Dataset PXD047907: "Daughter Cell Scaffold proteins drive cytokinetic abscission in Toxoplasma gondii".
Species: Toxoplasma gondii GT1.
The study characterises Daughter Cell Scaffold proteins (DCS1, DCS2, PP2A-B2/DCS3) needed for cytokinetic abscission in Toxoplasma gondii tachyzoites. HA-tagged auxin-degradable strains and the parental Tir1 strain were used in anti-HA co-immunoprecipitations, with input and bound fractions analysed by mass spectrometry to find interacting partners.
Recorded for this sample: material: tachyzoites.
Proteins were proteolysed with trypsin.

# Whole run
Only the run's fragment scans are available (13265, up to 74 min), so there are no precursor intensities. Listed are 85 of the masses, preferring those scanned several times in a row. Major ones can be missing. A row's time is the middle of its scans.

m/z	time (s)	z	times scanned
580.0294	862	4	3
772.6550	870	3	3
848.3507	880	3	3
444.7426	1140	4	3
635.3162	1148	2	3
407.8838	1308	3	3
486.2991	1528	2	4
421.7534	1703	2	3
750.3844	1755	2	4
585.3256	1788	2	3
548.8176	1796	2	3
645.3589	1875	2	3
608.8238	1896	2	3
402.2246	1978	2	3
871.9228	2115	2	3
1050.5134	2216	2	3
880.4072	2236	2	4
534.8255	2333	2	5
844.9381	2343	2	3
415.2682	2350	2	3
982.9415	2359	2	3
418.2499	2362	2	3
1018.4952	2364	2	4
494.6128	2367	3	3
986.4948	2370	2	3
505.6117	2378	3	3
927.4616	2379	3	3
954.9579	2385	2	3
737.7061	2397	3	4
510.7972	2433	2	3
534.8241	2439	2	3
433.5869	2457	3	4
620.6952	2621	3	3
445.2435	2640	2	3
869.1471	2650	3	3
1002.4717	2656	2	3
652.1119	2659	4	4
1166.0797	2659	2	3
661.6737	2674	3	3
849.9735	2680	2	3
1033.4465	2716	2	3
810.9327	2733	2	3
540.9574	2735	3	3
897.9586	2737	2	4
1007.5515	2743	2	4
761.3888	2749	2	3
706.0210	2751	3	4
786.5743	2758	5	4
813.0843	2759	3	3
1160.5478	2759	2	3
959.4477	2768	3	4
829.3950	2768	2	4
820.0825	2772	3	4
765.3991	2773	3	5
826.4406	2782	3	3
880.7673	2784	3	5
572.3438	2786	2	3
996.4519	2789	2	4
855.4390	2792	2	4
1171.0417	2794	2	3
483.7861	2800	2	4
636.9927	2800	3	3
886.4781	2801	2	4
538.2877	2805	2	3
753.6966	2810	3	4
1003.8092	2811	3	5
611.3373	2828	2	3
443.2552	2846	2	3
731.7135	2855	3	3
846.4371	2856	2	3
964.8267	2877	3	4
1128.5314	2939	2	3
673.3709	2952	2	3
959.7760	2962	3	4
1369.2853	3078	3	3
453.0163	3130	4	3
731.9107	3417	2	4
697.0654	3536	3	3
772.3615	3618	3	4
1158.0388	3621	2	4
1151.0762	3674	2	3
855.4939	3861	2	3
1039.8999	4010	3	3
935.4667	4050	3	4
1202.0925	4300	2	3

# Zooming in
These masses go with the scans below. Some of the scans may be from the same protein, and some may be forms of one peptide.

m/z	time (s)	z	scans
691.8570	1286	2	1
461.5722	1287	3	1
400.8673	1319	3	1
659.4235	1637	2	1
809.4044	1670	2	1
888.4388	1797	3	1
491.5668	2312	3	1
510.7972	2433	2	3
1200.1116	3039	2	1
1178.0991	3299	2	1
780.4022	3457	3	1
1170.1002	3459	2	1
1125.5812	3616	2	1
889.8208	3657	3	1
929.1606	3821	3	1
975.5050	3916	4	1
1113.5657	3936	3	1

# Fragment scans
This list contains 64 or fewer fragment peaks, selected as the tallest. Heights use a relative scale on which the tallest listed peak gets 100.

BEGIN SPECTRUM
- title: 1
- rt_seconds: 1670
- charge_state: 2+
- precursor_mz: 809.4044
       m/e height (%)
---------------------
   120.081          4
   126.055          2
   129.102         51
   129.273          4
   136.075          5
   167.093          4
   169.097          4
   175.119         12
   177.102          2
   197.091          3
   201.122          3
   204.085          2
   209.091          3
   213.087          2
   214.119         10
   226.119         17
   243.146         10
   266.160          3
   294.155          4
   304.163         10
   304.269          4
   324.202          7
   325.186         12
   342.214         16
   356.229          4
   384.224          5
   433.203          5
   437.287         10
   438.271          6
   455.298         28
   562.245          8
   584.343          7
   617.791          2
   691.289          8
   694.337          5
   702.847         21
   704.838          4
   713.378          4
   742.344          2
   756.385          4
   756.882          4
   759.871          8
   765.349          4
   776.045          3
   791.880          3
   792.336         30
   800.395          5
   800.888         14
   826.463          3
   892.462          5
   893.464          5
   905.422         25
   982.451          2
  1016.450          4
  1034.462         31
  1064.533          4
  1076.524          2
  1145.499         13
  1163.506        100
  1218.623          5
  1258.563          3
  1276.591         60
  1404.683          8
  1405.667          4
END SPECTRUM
Possible identities:
#1 VNKIEELTEEEER [confident]
Marked peaks: 175.119: y1, 304.163: y2, 433.203: y3, 562.245: y4, 691.289: y5, 792.336: y6, 905.422: y7, 1034.462: y8, 1163.506: y9, 1276.591: y10, 1404.683: y11, 702.847: y11^2+, 759.871: y12^2+, 214.119: b2, 342.214: b3, 455.298: b4, 584.343: b5, 713.378: b6, 826.463: b7, 1016.450: y8-18, 1145.499: y9-18, 694.337: y11-17^2+, 197.091: b2-17, 324.202: b3-18, 325.186: b3-17, 437.287: b4-18, 438.271: b4-17, 800.395: prec-18^2+, 800.888: prec-17^2+, 243.146: int. NK, 356.229: int. NKI

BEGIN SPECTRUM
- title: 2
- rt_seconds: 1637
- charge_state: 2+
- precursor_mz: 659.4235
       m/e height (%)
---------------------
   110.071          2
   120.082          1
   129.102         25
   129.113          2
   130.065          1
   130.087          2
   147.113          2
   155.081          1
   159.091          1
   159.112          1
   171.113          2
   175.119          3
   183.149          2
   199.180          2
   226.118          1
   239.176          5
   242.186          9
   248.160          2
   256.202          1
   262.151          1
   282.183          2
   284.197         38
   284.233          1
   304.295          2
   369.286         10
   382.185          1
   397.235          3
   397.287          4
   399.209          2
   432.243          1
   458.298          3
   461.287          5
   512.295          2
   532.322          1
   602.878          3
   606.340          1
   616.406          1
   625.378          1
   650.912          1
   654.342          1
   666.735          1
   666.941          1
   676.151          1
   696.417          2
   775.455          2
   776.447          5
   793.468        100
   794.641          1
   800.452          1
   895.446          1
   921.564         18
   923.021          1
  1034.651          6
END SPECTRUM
Possible identities:
#1 LGLLKPALIHSR [confident]
Marked peaks: 175.119: y1, 262.151: y2, 399.209: y3, 512.295: y4, 625.378: y5, 696.417: y6, 793.468: y7, 397.235: y7^2+, 921.564: y8, 461.287: y8^2+, 1034.651: y9, 602.878: y11^2+, 171.113: b2, 284.197: b3, 382.185: y3-17, 775.455: y7-18, 776.447: y7-17, 256.202: a3, 650.912: prec-17^2+, 242.186: int. LK, 282.183: int. PAL, 532.322: int. PALIH, 110.071: immonium H, 129.113: immonium R

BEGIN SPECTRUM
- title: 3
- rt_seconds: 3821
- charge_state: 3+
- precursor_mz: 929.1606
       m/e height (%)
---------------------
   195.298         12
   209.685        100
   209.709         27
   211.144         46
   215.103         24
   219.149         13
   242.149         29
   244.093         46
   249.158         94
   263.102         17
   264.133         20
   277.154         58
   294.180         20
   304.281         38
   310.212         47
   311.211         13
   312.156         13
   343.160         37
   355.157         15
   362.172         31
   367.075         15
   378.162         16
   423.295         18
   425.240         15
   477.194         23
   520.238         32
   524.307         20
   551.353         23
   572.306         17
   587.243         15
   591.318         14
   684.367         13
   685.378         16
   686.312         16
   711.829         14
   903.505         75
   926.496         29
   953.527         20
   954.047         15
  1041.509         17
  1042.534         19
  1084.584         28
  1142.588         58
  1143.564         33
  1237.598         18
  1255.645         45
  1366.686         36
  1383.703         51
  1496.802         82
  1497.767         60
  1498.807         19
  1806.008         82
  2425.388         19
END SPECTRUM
Possible identities:
#1 YLQDVFDVPLVIQLTDDEKFLFK [fairly confident]
Marked peaks: 294.180: y2, 926.496: y7, 1041.509: y8, 1142.588: y9, 1255.645: y10, 1383.703: y11, 1496.802: y12, 1806.008: y15, 903.505: y15^2+, 277.154: b2, 520.238: b4, 1366.686: y11-17, 249.158: a2, 211.144: int. PL, 215.103: int. DV, 242.149: int. LQ, 244.093: int. QD, 263.102: int. FD, 310.212: int. VPL, 312.156: int. DVP, 343.160: int. QDV, 362.172: int. DVF, 423.295: int. PLVI, 425.240: int. DVPL, 477.194: int. DVFD, 551.353: int. PLVIQ

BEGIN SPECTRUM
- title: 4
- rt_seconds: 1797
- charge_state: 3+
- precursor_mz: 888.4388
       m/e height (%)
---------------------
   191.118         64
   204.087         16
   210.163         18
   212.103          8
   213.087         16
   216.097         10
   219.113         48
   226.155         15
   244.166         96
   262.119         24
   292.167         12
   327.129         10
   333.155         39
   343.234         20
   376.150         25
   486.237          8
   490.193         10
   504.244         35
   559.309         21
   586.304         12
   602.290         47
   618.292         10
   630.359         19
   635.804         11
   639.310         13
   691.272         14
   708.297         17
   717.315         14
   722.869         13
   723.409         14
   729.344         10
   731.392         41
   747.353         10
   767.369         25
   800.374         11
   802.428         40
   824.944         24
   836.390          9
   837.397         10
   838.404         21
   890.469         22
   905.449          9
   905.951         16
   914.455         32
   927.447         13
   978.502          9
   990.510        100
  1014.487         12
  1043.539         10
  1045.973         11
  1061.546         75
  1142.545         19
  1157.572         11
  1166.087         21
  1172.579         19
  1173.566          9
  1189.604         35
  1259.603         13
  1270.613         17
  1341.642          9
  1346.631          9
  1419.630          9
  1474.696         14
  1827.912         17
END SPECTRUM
Possible identities:
#1 AFNPDYKPPASASQQATSATASEVPK [confident]
Marked peaks: 244.166: y2, 343.234: y3, 559.309: y5, 731.392: y7, 802.428: y8, 990.510: y10, 1061.546: y11, 1189.604: y12, 1827.912: y19, 914.455: y19^2+, 978.502: y20^2+, 1166.087: y23^2+, 219.113: b2, 333.155: b3, 708.297: b6, 836.390: b7, 1259.603: b12, 1346.631: b13, 1474.696: b14, 837.397: b16^2+, 226.155: y2-18, 1043.539: y11-18, 1172.579: y12-17, 586.304: y12-18^2+, 905.449: y19-18^2+, 905.951: y19-17^2+, 1157.572: y23-17^2+, 691.272: b6-17, 729.344: b14-17^2+, 191.118: a2, 212.103: int. NP, 213.087: int. PD, 216.097: int. SQ, 262.119: int. FN, 292.167: int. YK, 327.129: int. NPD, 376.150: int. PDY, 490.193: int. NPDY, 504.244: int. PDYK

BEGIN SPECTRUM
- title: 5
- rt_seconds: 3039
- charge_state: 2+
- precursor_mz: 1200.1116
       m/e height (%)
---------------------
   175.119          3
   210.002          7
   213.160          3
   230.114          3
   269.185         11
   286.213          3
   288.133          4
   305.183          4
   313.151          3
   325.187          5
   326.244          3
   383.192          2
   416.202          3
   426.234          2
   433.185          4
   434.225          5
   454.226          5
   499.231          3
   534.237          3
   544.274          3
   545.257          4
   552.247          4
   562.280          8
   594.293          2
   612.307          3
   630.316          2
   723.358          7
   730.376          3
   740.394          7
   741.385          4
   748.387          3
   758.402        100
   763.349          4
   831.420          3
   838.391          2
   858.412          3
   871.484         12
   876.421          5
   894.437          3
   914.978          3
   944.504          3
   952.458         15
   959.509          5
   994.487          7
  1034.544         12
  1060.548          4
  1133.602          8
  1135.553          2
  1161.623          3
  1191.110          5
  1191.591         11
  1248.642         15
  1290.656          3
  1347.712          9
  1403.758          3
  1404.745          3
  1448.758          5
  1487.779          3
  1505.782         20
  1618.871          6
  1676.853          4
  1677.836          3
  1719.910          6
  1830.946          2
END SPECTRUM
Possible identities:
#1 YTWTQTLGTVDVYIPVQEGTK [confident]
Marked peaks: 305.183: y3, 434.225: y4, 562.280: y5, 758.402: y7, 871.484: y8, 1034.544: y9, 1133.602: y10, 1248.642: y11, 1347.712: y12, 1448.758: y13, 1505.782: y14, 1618.871: y15, 1719.910: y16, 552.247: b4, 894.437: b7, 544.274: y5-18, 545.257: y5-17, 740.394: y7-18, 741.385: y7-17, 1487.779: y14-18, 1830.946: y17-17, 433.185: b3-18, 534.237: b4-18, 763.349: b6-18, 876.421: b7-18, 1191.110: prec-18^2+, 1191.591: prec-17^2+, 230.114: int. TQ, 288.133: int. TW, 325.187: int. PVQ, 454.226: int. PVQE

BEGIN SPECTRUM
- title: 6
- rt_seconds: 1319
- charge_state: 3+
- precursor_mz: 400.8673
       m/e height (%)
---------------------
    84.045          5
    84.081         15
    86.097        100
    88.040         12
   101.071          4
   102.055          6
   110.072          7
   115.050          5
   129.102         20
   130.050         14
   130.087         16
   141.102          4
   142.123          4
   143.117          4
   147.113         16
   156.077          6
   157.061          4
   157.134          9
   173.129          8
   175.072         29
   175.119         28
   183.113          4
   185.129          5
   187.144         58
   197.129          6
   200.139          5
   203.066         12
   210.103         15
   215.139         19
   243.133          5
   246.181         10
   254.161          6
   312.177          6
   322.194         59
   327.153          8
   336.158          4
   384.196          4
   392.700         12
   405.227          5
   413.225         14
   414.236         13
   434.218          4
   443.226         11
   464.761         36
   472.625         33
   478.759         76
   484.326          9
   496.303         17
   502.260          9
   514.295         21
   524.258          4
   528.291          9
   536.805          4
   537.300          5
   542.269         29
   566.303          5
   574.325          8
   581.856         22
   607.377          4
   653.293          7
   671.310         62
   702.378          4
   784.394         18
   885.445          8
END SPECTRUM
Possible identities:
#1 DSLTLEETHR [confident]
Marked peaks: 175.119: y1, 312.177: y2, 413.225: y3, 542.269: y4, 671.310: y5, 336.158: y5^2+, 784.394: y6, 392.700: y6^2+, 885.445: y7, 443.226: y7^2+, 203.066: b2, 524.258: y4-18, 653.293: y5-18, 327.153: y5-18^2+, 434.218: y7-18^2+, 88.040: a1, 175.072: a2, 84.045: immonium E-18, 86.097: immonium L/I, 102.055: immonium E, 110.072: immonium H

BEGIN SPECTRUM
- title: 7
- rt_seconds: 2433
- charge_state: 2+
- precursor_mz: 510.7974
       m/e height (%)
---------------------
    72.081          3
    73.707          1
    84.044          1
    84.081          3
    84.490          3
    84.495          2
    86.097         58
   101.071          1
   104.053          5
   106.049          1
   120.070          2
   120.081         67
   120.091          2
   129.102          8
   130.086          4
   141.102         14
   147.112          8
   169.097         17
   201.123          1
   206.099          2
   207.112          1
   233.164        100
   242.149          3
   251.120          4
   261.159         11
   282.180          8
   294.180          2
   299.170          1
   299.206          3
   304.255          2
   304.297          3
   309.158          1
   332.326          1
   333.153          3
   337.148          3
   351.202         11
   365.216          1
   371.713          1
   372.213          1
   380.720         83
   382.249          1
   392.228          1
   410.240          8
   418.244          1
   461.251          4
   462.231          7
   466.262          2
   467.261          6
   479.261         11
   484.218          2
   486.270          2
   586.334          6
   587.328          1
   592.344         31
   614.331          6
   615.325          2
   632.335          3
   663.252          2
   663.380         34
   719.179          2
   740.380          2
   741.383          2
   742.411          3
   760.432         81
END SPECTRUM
Possible identities:
#1 FIPALQGFK [confident]
Marked peaks: 147.112: y1, 294.180: y2, 351.202: y3, 479.261: y4, 592.344: y5, 663.380: y6, 760.432: y7, 380.720: y7^2+, 261.159: b2, 129.102: y1-18, 130.086: y1-17, 461.251: y4-18, 462.231: y4-17, 233.164: a2, 141.102: int. PA-28, 169.097: int. PA, 242.149: int. LQ, 282.180: int. IPA, 299.170: int. LQG, 333.153: int. QGF, 410.240: int. PALQ, 467.261: int. PALQG, 614.331: int. PALQGF, 84.044: immonium Q-17, 84.081: immonium K-17, 86.097: immonium L/I, 101.071: immonium Q, 120.081: immonium F

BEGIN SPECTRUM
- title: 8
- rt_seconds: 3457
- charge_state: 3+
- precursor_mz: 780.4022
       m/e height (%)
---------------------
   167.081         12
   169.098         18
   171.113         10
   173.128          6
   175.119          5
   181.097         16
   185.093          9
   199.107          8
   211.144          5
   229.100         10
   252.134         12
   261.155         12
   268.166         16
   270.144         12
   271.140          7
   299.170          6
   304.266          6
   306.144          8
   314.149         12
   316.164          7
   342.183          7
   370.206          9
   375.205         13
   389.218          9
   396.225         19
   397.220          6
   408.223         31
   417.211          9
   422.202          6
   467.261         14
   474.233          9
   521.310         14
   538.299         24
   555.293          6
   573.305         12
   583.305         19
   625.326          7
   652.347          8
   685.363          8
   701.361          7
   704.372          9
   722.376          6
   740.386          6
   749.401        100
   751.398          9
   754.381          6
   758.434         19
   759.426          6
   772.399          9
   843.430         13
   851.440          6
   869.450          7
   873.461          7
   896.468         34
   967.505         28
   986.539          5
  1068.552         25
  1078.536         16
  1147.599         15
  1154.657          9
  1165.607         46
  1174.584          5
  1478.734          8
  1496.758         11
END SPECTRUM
Possible identities:
#1 SAFPAVQAAPSFPTAFPMIFGGK [confident]
Marked peaks: 261.155: y3, 408.223: y4, 521.310: y5, 652.347: y6, 749.401: y7, 375.205: y7^2+, 896.468: y8, 967.505: y9, 1068.552: y10, 1165.607: y11, 583.305: y11^2+, 1496.758: y14, 306.144: b3, 474.233: b5, 573.305: b6, 701.361: b7, 772.399: b8, 843.430: b9, 1174.584: b12, 1147.599: y11-18, 1478.734: y14-18, 555.293: b6-18, 754.381: b8-18, 167.081: int. PS-18, 169.098: int. PA, 171.113: int. AV, 181.097: int. PT-18, 185.093: int. PS, 199.107: int. PT, 229.100: int. PM, 252.134: int. PTA-18, 268.166: int. PAV, 270.144: int. PTA, 271.140: int. QAA, 299.170: int. AVQ, 316.164: int. AFP, 342.183: int. PMI, 370.206: int. AVQA, 396.225: int. PAVQ, 417.211: int. FPTA, 467.261: int. PAVQA, 538.299: int. PAVQAA

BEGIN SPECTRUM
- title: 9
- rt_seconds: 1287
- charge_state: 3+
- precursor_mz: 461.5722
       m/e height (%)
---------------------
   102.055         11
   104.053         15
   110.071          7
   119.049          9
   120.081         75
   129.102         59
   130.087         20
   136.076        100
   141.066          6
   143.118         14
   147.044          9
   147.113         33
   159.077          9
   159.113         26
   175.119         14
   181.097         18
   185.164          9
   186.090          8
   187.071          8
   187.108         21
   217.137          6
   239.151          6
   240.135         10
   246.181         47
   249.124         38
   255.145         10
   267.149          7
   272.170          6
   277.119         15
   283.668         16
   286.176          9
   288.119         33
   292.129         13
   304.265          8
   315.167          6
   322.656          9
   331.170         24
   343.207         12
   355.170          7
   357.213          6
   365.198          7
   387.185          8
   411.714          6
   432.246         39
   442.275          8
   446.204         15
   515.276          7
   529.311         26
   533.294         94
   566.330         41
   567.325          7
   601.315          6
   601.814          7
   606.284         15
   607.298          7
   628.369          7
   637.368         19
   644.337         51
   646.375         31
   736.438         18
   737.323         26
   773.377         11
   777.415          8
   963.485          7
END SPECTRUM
Possible identities:
#1 YQKGEMLTGEVK [confident]
Marked peaks: 147.113: y1, 246.181: y2, 432.246: y4, 533.294: y5, 267.149: y5^2+, 646.375: y6, 777.415: y7, 963.485: y9, 292.129: b2, 606.284: b5, 737.323: b6, 129.102: y1-18, 130.087: y1-17, 357.213: y3-18, 515.276: y5-18, 628.369: y6-18, 601.315: y11-18^2+, 601.814: y11-17^2+, 288.119: int. TGE, 315.167: int. KGE, 387.185: int. TGEV, 446.204: int. KGEM, 102.055: immonium E, 104.053: immonium M, 136.076: immonium Y

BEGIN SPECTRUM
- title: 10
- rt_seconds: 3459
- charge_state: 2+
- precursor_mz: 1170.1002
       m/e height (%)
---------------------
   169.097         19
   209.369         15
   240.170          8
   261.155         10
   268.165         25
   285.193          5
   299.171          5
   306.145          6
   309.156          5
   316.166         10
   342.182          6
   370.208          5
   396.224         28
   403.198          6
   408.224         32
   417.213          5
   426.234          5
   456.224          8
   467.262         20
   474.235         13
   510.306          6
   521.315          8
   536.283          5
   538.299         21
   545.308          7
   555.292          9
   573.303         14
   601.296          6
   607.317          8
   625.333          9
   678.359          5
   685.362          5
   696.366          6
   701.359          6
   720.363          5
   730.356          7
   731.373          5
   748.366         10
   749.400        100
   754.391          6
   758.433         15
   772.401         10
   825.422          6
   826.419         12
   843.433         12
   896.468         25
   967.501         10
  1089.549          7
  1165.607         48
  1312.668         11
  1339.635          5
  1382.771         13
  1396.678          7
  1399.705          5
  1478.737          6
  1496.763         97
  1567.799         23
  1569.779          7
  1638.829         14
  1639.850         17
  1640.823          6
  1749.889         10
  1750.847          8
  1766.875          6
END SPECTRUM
Same neutral mass as scan 8, in a different charge state and at about the same time. Recurring here: scan 8's y3, y4, y5, y7, y8, y9, y11 and y14.
Possible identities:
#1 SAFPAVQAAPSFPTAFPMIFGGK [confident]
Marked peaks: 261.155: y3, 408.224: y4, 521.315: y5, 749.400: y7, 896.468: y8, 967.501: y9, 1165.607: y11, 1312.668: y12, 1399.705: y13, 1496.763: y14, 1567.799: y15, 1638.829: y16, 1766.875: y17, 306.145: b3, 403.198: b4, 474.235: b5, 573.303: b6, 701.359: b7, 772.401: b8, 843.433: b9, 1478.737: y14-18, 1749.889: y17-17, 456.224: b5-18, 555.292: b6-18, 754.391: b8-18, 825.422: b9-18, 826.419: b9-17, 545.308: a6, 169.097: int. PA, 268.165: int. PAV, 299.171: int. AVQ, 316.166: int. AFP, 342.182: int. PMI, 370.208: int. AVQA, 396.224: int. PAVQ, 417.213: int. FPTA, 467.262: int. PAVQA, 538.299: int. PAVQAA, 601.296: int. PSFPTA

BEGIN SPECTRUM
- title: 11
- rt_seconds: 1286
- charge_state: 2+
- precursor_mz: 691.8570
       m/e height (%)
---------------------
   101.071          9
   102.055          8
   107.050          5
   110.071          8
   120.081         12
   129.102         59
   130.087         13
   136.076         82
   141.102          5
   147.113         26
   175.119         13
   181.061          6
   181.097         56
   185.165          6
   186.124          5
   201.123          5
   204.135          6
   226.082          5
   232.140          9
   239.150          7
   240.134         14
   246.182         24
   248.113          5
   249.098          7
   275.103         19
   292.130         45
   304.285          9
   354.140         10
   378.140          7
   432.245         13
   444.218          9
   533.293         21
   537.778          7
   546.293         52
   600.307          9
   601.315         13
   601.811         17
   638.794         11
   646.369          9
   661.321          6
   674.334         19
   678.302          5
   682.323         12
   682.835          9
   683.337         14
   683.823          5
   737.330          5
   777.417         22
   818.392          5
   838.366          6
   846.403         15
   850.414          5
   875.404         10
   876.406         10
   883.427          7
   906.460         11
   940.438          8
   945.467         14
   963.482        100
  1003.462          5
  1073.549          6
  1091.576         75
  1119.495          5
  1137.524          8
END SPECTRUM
The same neutral mass as scan 9, in a different charge state and at about the same time. Shared peaks include that scan's b2, b6, y1, y2, y4, y5, y7 and y9.
Possible identities:
#1 YQKGEMLTGEVK [confident]
Marked peaks: 147.113: y1, 246.182: y2, 432.245: y4, 533.293: y5, 777.417: y7, 906.460: y8, 963.482: y9, 1091.576: y10, 546.293: y10^2+, 292.130: b2, 737.330: b6, 850.414: b7, 1137.524: b10, 129.102: y1-18, 130.087: y1-17, 945.467: y9-18, 537.778: y10-17^2+, 601.315: y11-18^2+, 601.811: y11-17^2+, 275.103: b2-17, 683.337: prec-17^2+, 186.124: int. KG, 101.071: immonium Q, 102.055: immonium E, 136.076: immonium Y

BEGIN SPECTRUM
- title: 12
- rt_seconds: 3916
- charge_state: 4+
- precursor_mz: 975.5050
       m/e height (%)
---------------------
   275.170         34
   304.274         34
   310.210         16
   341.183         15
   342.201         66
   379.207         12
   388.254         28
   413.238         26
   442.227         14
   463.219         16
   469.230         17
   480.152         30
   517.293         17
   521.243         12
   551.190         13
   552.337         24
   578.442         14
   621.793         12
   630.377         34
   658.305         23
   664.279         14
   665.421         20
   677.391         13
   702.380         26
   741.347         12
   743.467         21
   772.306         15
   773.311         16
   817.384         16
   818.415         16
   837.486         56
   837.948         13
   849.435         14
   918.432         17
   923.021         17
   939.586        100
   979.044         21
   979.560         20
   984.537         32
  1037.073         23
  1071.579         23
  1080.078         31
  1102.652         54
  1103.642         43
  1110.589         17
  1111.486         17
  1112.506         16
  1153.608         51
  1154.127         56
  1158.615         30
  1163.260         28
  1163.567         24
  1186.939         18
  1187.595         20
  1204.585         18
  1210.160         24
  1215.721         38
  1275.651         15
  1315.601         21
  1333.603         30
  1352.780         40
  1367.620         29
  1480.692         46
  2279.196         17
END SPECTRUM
Possible identities:
#1 DIIAC(+57.02)GFDPDKTFIFSDLSYIQHLYPVILEIQK [confident]
Marked peaks: 275.170: y2, 388.254: y3, 517.293: y4, 630.377: y5, 743.467: y6, 939.586: y8, 1102.652: y9, 1215.721: y10, 1352.780: y11, 979.044: y16^2+, 1080.078: y18^2+, 1153.608: y19^2+, 1210.160: y20^2+, 342.201: b3, 413.238: b4, 1333.603: b12, 1480.692: b13, 1071.579: y18-17^2+, 1315.601: b12-18, 658.305: b12-18^2+, 310.210: int. PVI, 341.183: int. PDK, 379.207: int. IQH, 442.227: int. PDKT, 463.219: int. IFSD, 480.152: int. C(+57.02)GFD, 552.337: int. PVILE, 665.421: int. PVILEI, 702.380: int. PDKTFI

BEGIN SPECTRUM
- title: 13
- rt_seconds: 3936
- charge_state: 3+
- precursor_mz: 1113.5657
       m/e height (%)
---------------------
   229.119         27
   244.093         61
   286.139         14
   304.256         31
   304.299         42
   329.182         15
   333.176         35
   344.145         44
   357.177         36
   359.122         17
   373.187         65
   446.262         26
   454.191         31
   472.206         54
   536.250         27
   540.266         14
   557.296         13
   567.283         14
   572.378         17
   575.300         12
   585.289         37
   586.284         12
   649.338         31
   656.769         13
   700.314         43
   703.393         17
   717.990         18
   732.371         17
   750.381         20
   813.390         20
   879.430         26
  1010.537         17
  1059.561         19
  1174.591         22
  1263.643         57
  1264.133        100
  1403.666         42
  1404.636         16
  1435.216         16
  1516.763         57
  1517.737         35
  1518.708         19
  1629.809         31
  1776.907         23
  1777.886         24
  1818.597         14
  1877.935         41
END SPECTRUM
Possible identities:
#1 GADLDIDIPFQYLTFILNDDDQLKEIGEK [confident]
Marked peaks: 333.176: y3, 446.262: y4, 575.300: y5, 703.393: y6, 1059.561: y9, 1174.591: y10, 1403.666: y12, 1516.763: y13, 1629.809: y14, 1776.907: y15, 1877.935: y16, 1263.643: y21^2+, 244.093: b3, 357.177: b4, 472.206: b5, 585.289: b6, 700.314: b7, 813.390: b8, 557.296: y5-18, 454.191: b5-18, 567.283: b6-18, 329.182: a4, 229.119: int. DL, 344.145: int. DLD, 359.122: int. DDQ, 373.187: int. PFQ, 536.250: int. PFQY, 649.338: int. PFQYL, 750.381: int. PFQYLT

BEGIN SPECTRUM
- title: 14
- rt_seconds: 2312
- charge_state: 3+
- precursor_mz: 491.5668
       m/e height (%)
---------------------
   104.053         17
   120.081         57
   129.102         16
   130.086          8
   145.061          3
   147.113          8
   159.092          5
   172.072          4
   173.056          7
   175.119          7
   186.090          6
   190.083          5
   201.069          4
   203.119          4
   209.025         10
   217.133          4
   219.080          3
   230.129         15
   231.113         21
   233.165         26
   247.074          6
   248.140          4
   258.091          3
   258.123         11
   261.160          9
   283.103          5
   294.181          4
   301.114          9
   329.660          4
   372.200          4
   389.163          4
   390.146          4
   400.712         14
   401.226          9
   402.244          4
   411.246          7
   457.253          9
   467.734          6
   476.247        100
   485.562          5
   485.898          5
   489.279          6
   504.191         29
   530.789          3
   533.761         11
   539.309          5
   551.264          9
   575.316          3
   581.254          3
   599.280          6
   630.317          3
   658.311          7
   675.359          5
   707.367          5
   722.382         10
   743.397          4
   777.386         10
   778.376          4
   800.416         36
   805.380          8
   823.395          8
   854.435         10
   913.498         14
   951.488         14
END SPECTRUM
Possible identities:
#1 QFMDPFRPC(+57.02)FK [confident]
Marked peaks: 147.113: y1, 294.181: y2, 551.264: y4, 707.367: y5, 854.435: y6, 951.488: y7, 476.247: y7^2+, 533.761: y8^2+, 599.280: y9^2+, 129.102: y1-18, 130.086: y1-17, 467.734: y7-17^2+, 258.123: b2-18, 389.163: b3-18, 390.146: b3-17, 504.191: b4-18, 581.254: b9-18^2+, 248.140: a2, 485.562: prec-18^3+, 219.080: int. MD-28, 247.074: int. MD, 258.091: int. PC(+57.02), 658.311: int. PFRPC(+57.02), 805.380: int. PFRPC(+57.02)F, 104.053: immonium M, 120.081: immonium F, 485.898: prec-18^3+ 13C
Probable co-eluting peptide: DGQLFLGGFQHVR (3+, m/z 491.93): 173.056: b2, 175.119: y1, 301.114: b3, 411.246: y3, 539.309: y4, 743.397: y6, 800.416: y7, 913.498: y8

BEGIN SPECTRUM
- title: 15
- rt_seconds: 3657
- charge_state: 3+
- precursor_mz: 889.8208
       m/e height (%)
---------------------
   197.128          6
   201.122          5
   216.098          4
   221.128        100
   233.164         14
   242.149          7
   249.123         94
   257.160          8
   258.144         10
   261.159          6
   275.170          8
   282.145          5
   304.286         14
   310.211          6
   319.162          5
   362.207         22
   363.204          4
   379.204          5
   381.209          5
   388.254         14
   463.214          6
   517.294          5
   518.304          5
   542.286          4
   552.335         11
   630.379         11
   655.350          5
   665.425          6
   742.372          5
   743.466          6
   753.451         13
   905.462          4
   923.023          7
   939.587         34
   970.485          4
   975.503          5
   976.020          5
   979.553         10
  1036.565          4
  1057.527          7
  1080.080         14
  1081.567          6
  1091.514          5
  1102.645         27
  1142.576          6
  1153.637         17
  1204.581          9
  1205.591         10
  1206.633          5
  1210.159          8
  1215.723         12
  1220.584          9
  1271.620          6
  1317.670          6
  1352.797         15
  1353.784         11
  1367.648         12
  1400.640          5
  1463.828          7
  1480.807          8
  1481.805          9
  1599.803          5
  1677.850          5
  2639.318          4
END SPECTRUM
Compared with scan 12, the neutral mass is about 1231.55 Da lighter. The peaks in common include that scan's y5, y6, y8, y9, y10, y11, y18^2+ and y20^2+.
Possible identities:
#1 TFIFSDLSYIQHLYPVILEIQK [confident]
Marked peaks: 275.170: y2, 388.254: y3, 517.294: y4, 630.379: y5, 743.466: y6, 939.587: y8, 1102.645: y9, 1215.723: y10, 1352.797: y11, 1036.565: y17^2+, 1080.080: y18^2+, 1153.637: y19^2+, 1210.159: y20^2+, 249.123: b2, 362.207: b3, 257.160: y2-18, 258.144: y2-17, 1463.828: y12-17, 221.128: a2, 197.128: int. PV, 201.122: int. LS, 233.164: int. FI-28, 242.149: int. IQ, 261.159: int. FI, 310.211: int. PVI, 379.204: int. IQH, 463.214: int. IFSD, 552.335: int. PVILE, 665.425: int. PVILEI

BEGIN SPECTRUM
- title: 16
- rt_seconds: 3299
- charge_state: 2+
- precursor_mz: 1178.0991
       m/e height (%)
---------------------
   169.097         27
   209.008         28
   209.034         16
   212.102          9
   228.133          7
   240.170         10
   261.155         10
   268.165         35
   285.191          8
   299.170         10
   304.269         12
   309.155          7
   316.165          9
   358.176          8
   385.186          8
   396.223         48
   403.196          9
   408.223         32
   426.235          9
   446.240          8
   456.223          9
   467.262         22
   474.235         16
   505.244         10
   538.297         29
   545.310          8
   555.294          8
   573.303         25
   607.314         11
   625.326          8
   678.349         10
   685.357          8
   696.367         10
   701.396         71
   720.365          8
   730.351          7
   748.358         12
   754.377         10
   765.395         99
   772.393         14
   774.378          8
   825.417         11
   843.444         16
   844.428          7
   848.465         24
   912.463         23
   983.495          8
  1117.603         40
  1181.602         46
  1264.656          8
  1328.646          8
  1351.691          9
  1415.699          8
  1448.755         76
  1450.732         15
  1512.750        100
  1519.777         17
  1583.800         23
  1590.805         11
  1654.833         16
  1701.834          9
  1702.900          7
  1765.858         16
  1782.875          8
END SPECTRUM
Compared with scan 10, this peptide measures about 16.00 Da heavier. Shared peaks include scan 10's b4, b5, b6, b8, b9, y3 and y4. Moved by the same mass: scan 10's y7 to 765.395, y8 to 912.463, y9 to 983.495, y11 to 1181.602, y12 to 1328.646.
Possible identities:
#1 SAFPAVQAAPSFPTAFPM(+15.99)IFGGK [confident]
Marked peaks: 261.155: y3, 408.223: y4, 765.395: y7, 912.463: y8, 983.495: y9, 1181.602: y11, 1328.646: y12, 1415.699: y13, 1512.750: y14, 1583.800: y15, 1654.833: y16, 1782.875: y17, 403.196: b4, 474.235: b5, 573.303: b6, 772.393: b8, 843.444: b9, 1590.805: b16, 701.396: y7-64, 748.358: y7-17, 848.465: y8-64, 1117.603: y11-64, 1448.755: y14-64, 1765.858: y17-17, 385.186: b4-18, 456.223: b5-18, 555.294: b6-18, 754.377: b8-18, 825.417: b9-18, 446.240: a5, 545.310: a6, 169.097: int. PA, 228.133: int. VQ, 268.165: int. PAV, 299.170: int. AVQ, 316.165: int. AFP, 358.176: int. PM(+15.99)I, 396.223: int. PAVQ, 467.262: int. PAVQA, 505.244: int. FPM(+15.99)I, 538.297: int. PAVQAA

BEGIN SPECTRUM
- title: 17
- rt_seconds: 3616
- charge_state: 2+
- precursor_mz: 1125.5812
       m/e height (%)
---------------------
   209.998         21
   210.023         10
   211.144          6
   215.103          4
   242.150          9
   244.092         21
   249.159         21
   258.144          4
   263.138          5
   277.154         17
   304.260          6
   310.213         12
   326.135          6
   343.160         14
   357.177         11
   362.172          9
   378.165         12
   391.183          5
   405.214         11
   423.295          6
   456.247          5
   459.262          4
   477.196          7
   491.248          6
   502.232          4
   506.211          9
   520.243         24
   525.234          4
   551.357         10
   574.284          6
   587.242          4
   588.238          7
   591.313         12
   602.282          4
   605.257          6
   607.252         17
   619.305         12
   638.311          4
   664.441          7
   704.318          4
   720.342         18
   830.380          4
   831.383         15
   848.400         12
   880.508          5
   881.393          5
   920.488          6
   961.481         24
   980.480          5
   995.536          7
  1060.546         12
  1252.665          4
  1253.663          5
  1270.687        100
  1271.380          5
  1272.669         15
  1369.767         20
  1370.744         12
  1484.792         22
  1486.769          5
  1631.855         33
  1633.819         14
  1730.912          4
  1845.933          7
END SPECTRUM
Compared with scan 3, this peptide measures about 535.31 Da lighter. Shared peaks include scan 3's b2 and b4. Shifted by that mass: that scan's y7 to 391.183 (y3 here), y10 to 720.342 (y6 here), y11 to 848.400 (y7 here), y12 to 961.481 (y8 here), y15 to 1270.687 (y11 here).
Possible identities:
#1 YLQDVFDVPLVIQLTDDEK [confident]
Marked peaks: 391.183: y3, 506.211: y4, 607.252: y5, 720.342: y6, 848.400: y7, 961.481: y8, 1060.546: y9, 1270.687: y11, 1369.767: y12, 1484.792: y13, 1631.855: y14, 1730.912: y15, 1845.933: y16, 277.154: b2, 405.214: b3, 520.243: b4, 619.305: b5, 881.393: b7, 980.480: b8, 258.144: y2-18, 830.380: y7-18, 831.383: y7-17, 1252.665: y11-18, 1253.663: y11-17, 502.232: b4-18, 602.282: b5-17, 1272.669: b11-17, 249.159: a2, 591.313: a5, 211.144: int. PL, 215.103: int. DV, 242.150: int. LQ, 244.092: int. QD, 310.213: int. VPL, 343.160: int. QDV, 357.177: int. LQD, 362.172: int. DVF, 423.295: int. PLVI, 456.247: int. LQDV, 477.196: int. DVFD, 551.357: int. PLVIQ, 664.441: int. PLVIQL

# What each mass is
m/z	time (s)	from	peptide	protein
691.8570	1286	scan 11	YQKGEMLTGEVK	Tryptophan--tRNA ligase, cytoplasmic (A0A125YPX8)
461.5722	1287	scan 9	YQKGEMLTGEVK	Tryptophan--tRNA ligase, cytoplasmic (A0A125YPX8)
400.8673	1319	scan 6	DSLTLEETHR	Tryptophan--tRNA ligase, cytoplasmic (A0A125YPX8)
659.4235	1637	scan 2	LGLLKPALIHSR	Tryptophan--tRNA ligase, cytoplasmic (A0A125YPX8)
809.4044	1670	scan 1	VNKIEELTEEEER	Nuclear migration protein nudC (S7WC45)
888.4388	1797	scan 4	AFNPDYKPPASASQQATSATASEVPK	Nuclear migration protein nudC (S7WC45)
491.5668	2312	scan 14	QFMDPFRPC(+57.02)FK	Tryptophan--tRNA ligase, cytoplasmic (A0A125YPX8)
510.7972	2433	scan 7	FIPALQGFK	Tryptophan--tRNA ligase, cytoplasmic (A0A125YPX8)
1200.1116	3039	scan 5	YTWTQTLGTVDVYIPVQEGTK	Nuclear migration protein nudC (S7WC45)
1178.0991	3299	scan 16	SAFPAVQAAPSFPTAFPM(+15.99)IFGGK	Tryptophan--tRNA ligase, cytoplasmic (A0A125YPX8)
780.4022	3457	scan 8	SAFPAVQAAPSFPTAFPMIFGGK	Tryptophan--tRNA ligase, cytoplasmic (A0A125YPX8)
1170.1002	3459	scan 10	SAFPAVQAAPSFPTAFPMIFGGK	Tryptophan--tRNA ligase, cytoplasmic (A0A125YPX8)
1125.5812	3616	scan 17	YLQDVFDVPLVIQLTDDEK	Tryptophan--tRNA ligase, cytoplasmic (A0A125YPX8)
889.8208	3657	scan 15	TFIFSDLSYIQHLYPVILEIQK	Tryptophan--tRNA ligase, cytoplasmic (A0A125YPX8)
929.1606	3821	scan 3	YLQDVFDVPLVIQLTDDEKFLFK	Tryptophan--tRNA ligase, cytoplasmic (A0A125YPX8)
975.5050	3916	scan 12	DIIAC(+57.02)GFDPDKTFIFSDLSYIQHLYPVILEIQK	Tryptophan--tRNA ligase, cytoplasmic (A0A125YPX8)
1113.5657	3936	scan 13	GADLDIDIPFQYLTFILNDDDQLKEIGEK	Tryptophan--tRNA ligase, cytoplasmic (A0A125YPX8)

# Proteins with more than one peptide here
- Scans 1, 4 and 5: 3 peptides of Nuclear migration protein nudC (TGGT1_233680, S7WC45). These scans cover residues 108-146 and 178-198 of its 347 residues.
- Scans 2, 3, 6, 7, 8, 9, 10, 11, 12, 13, 14, 15, 16 and 17: 11 peptides of Tryptophan--tRNA ligase, cytoplasmic (TGGT1_288360, A0A125YPX8). These scans cover residues 400-432, 440-472, 494-516, 543-563, 607-647 and 675-685 of its 689 residues.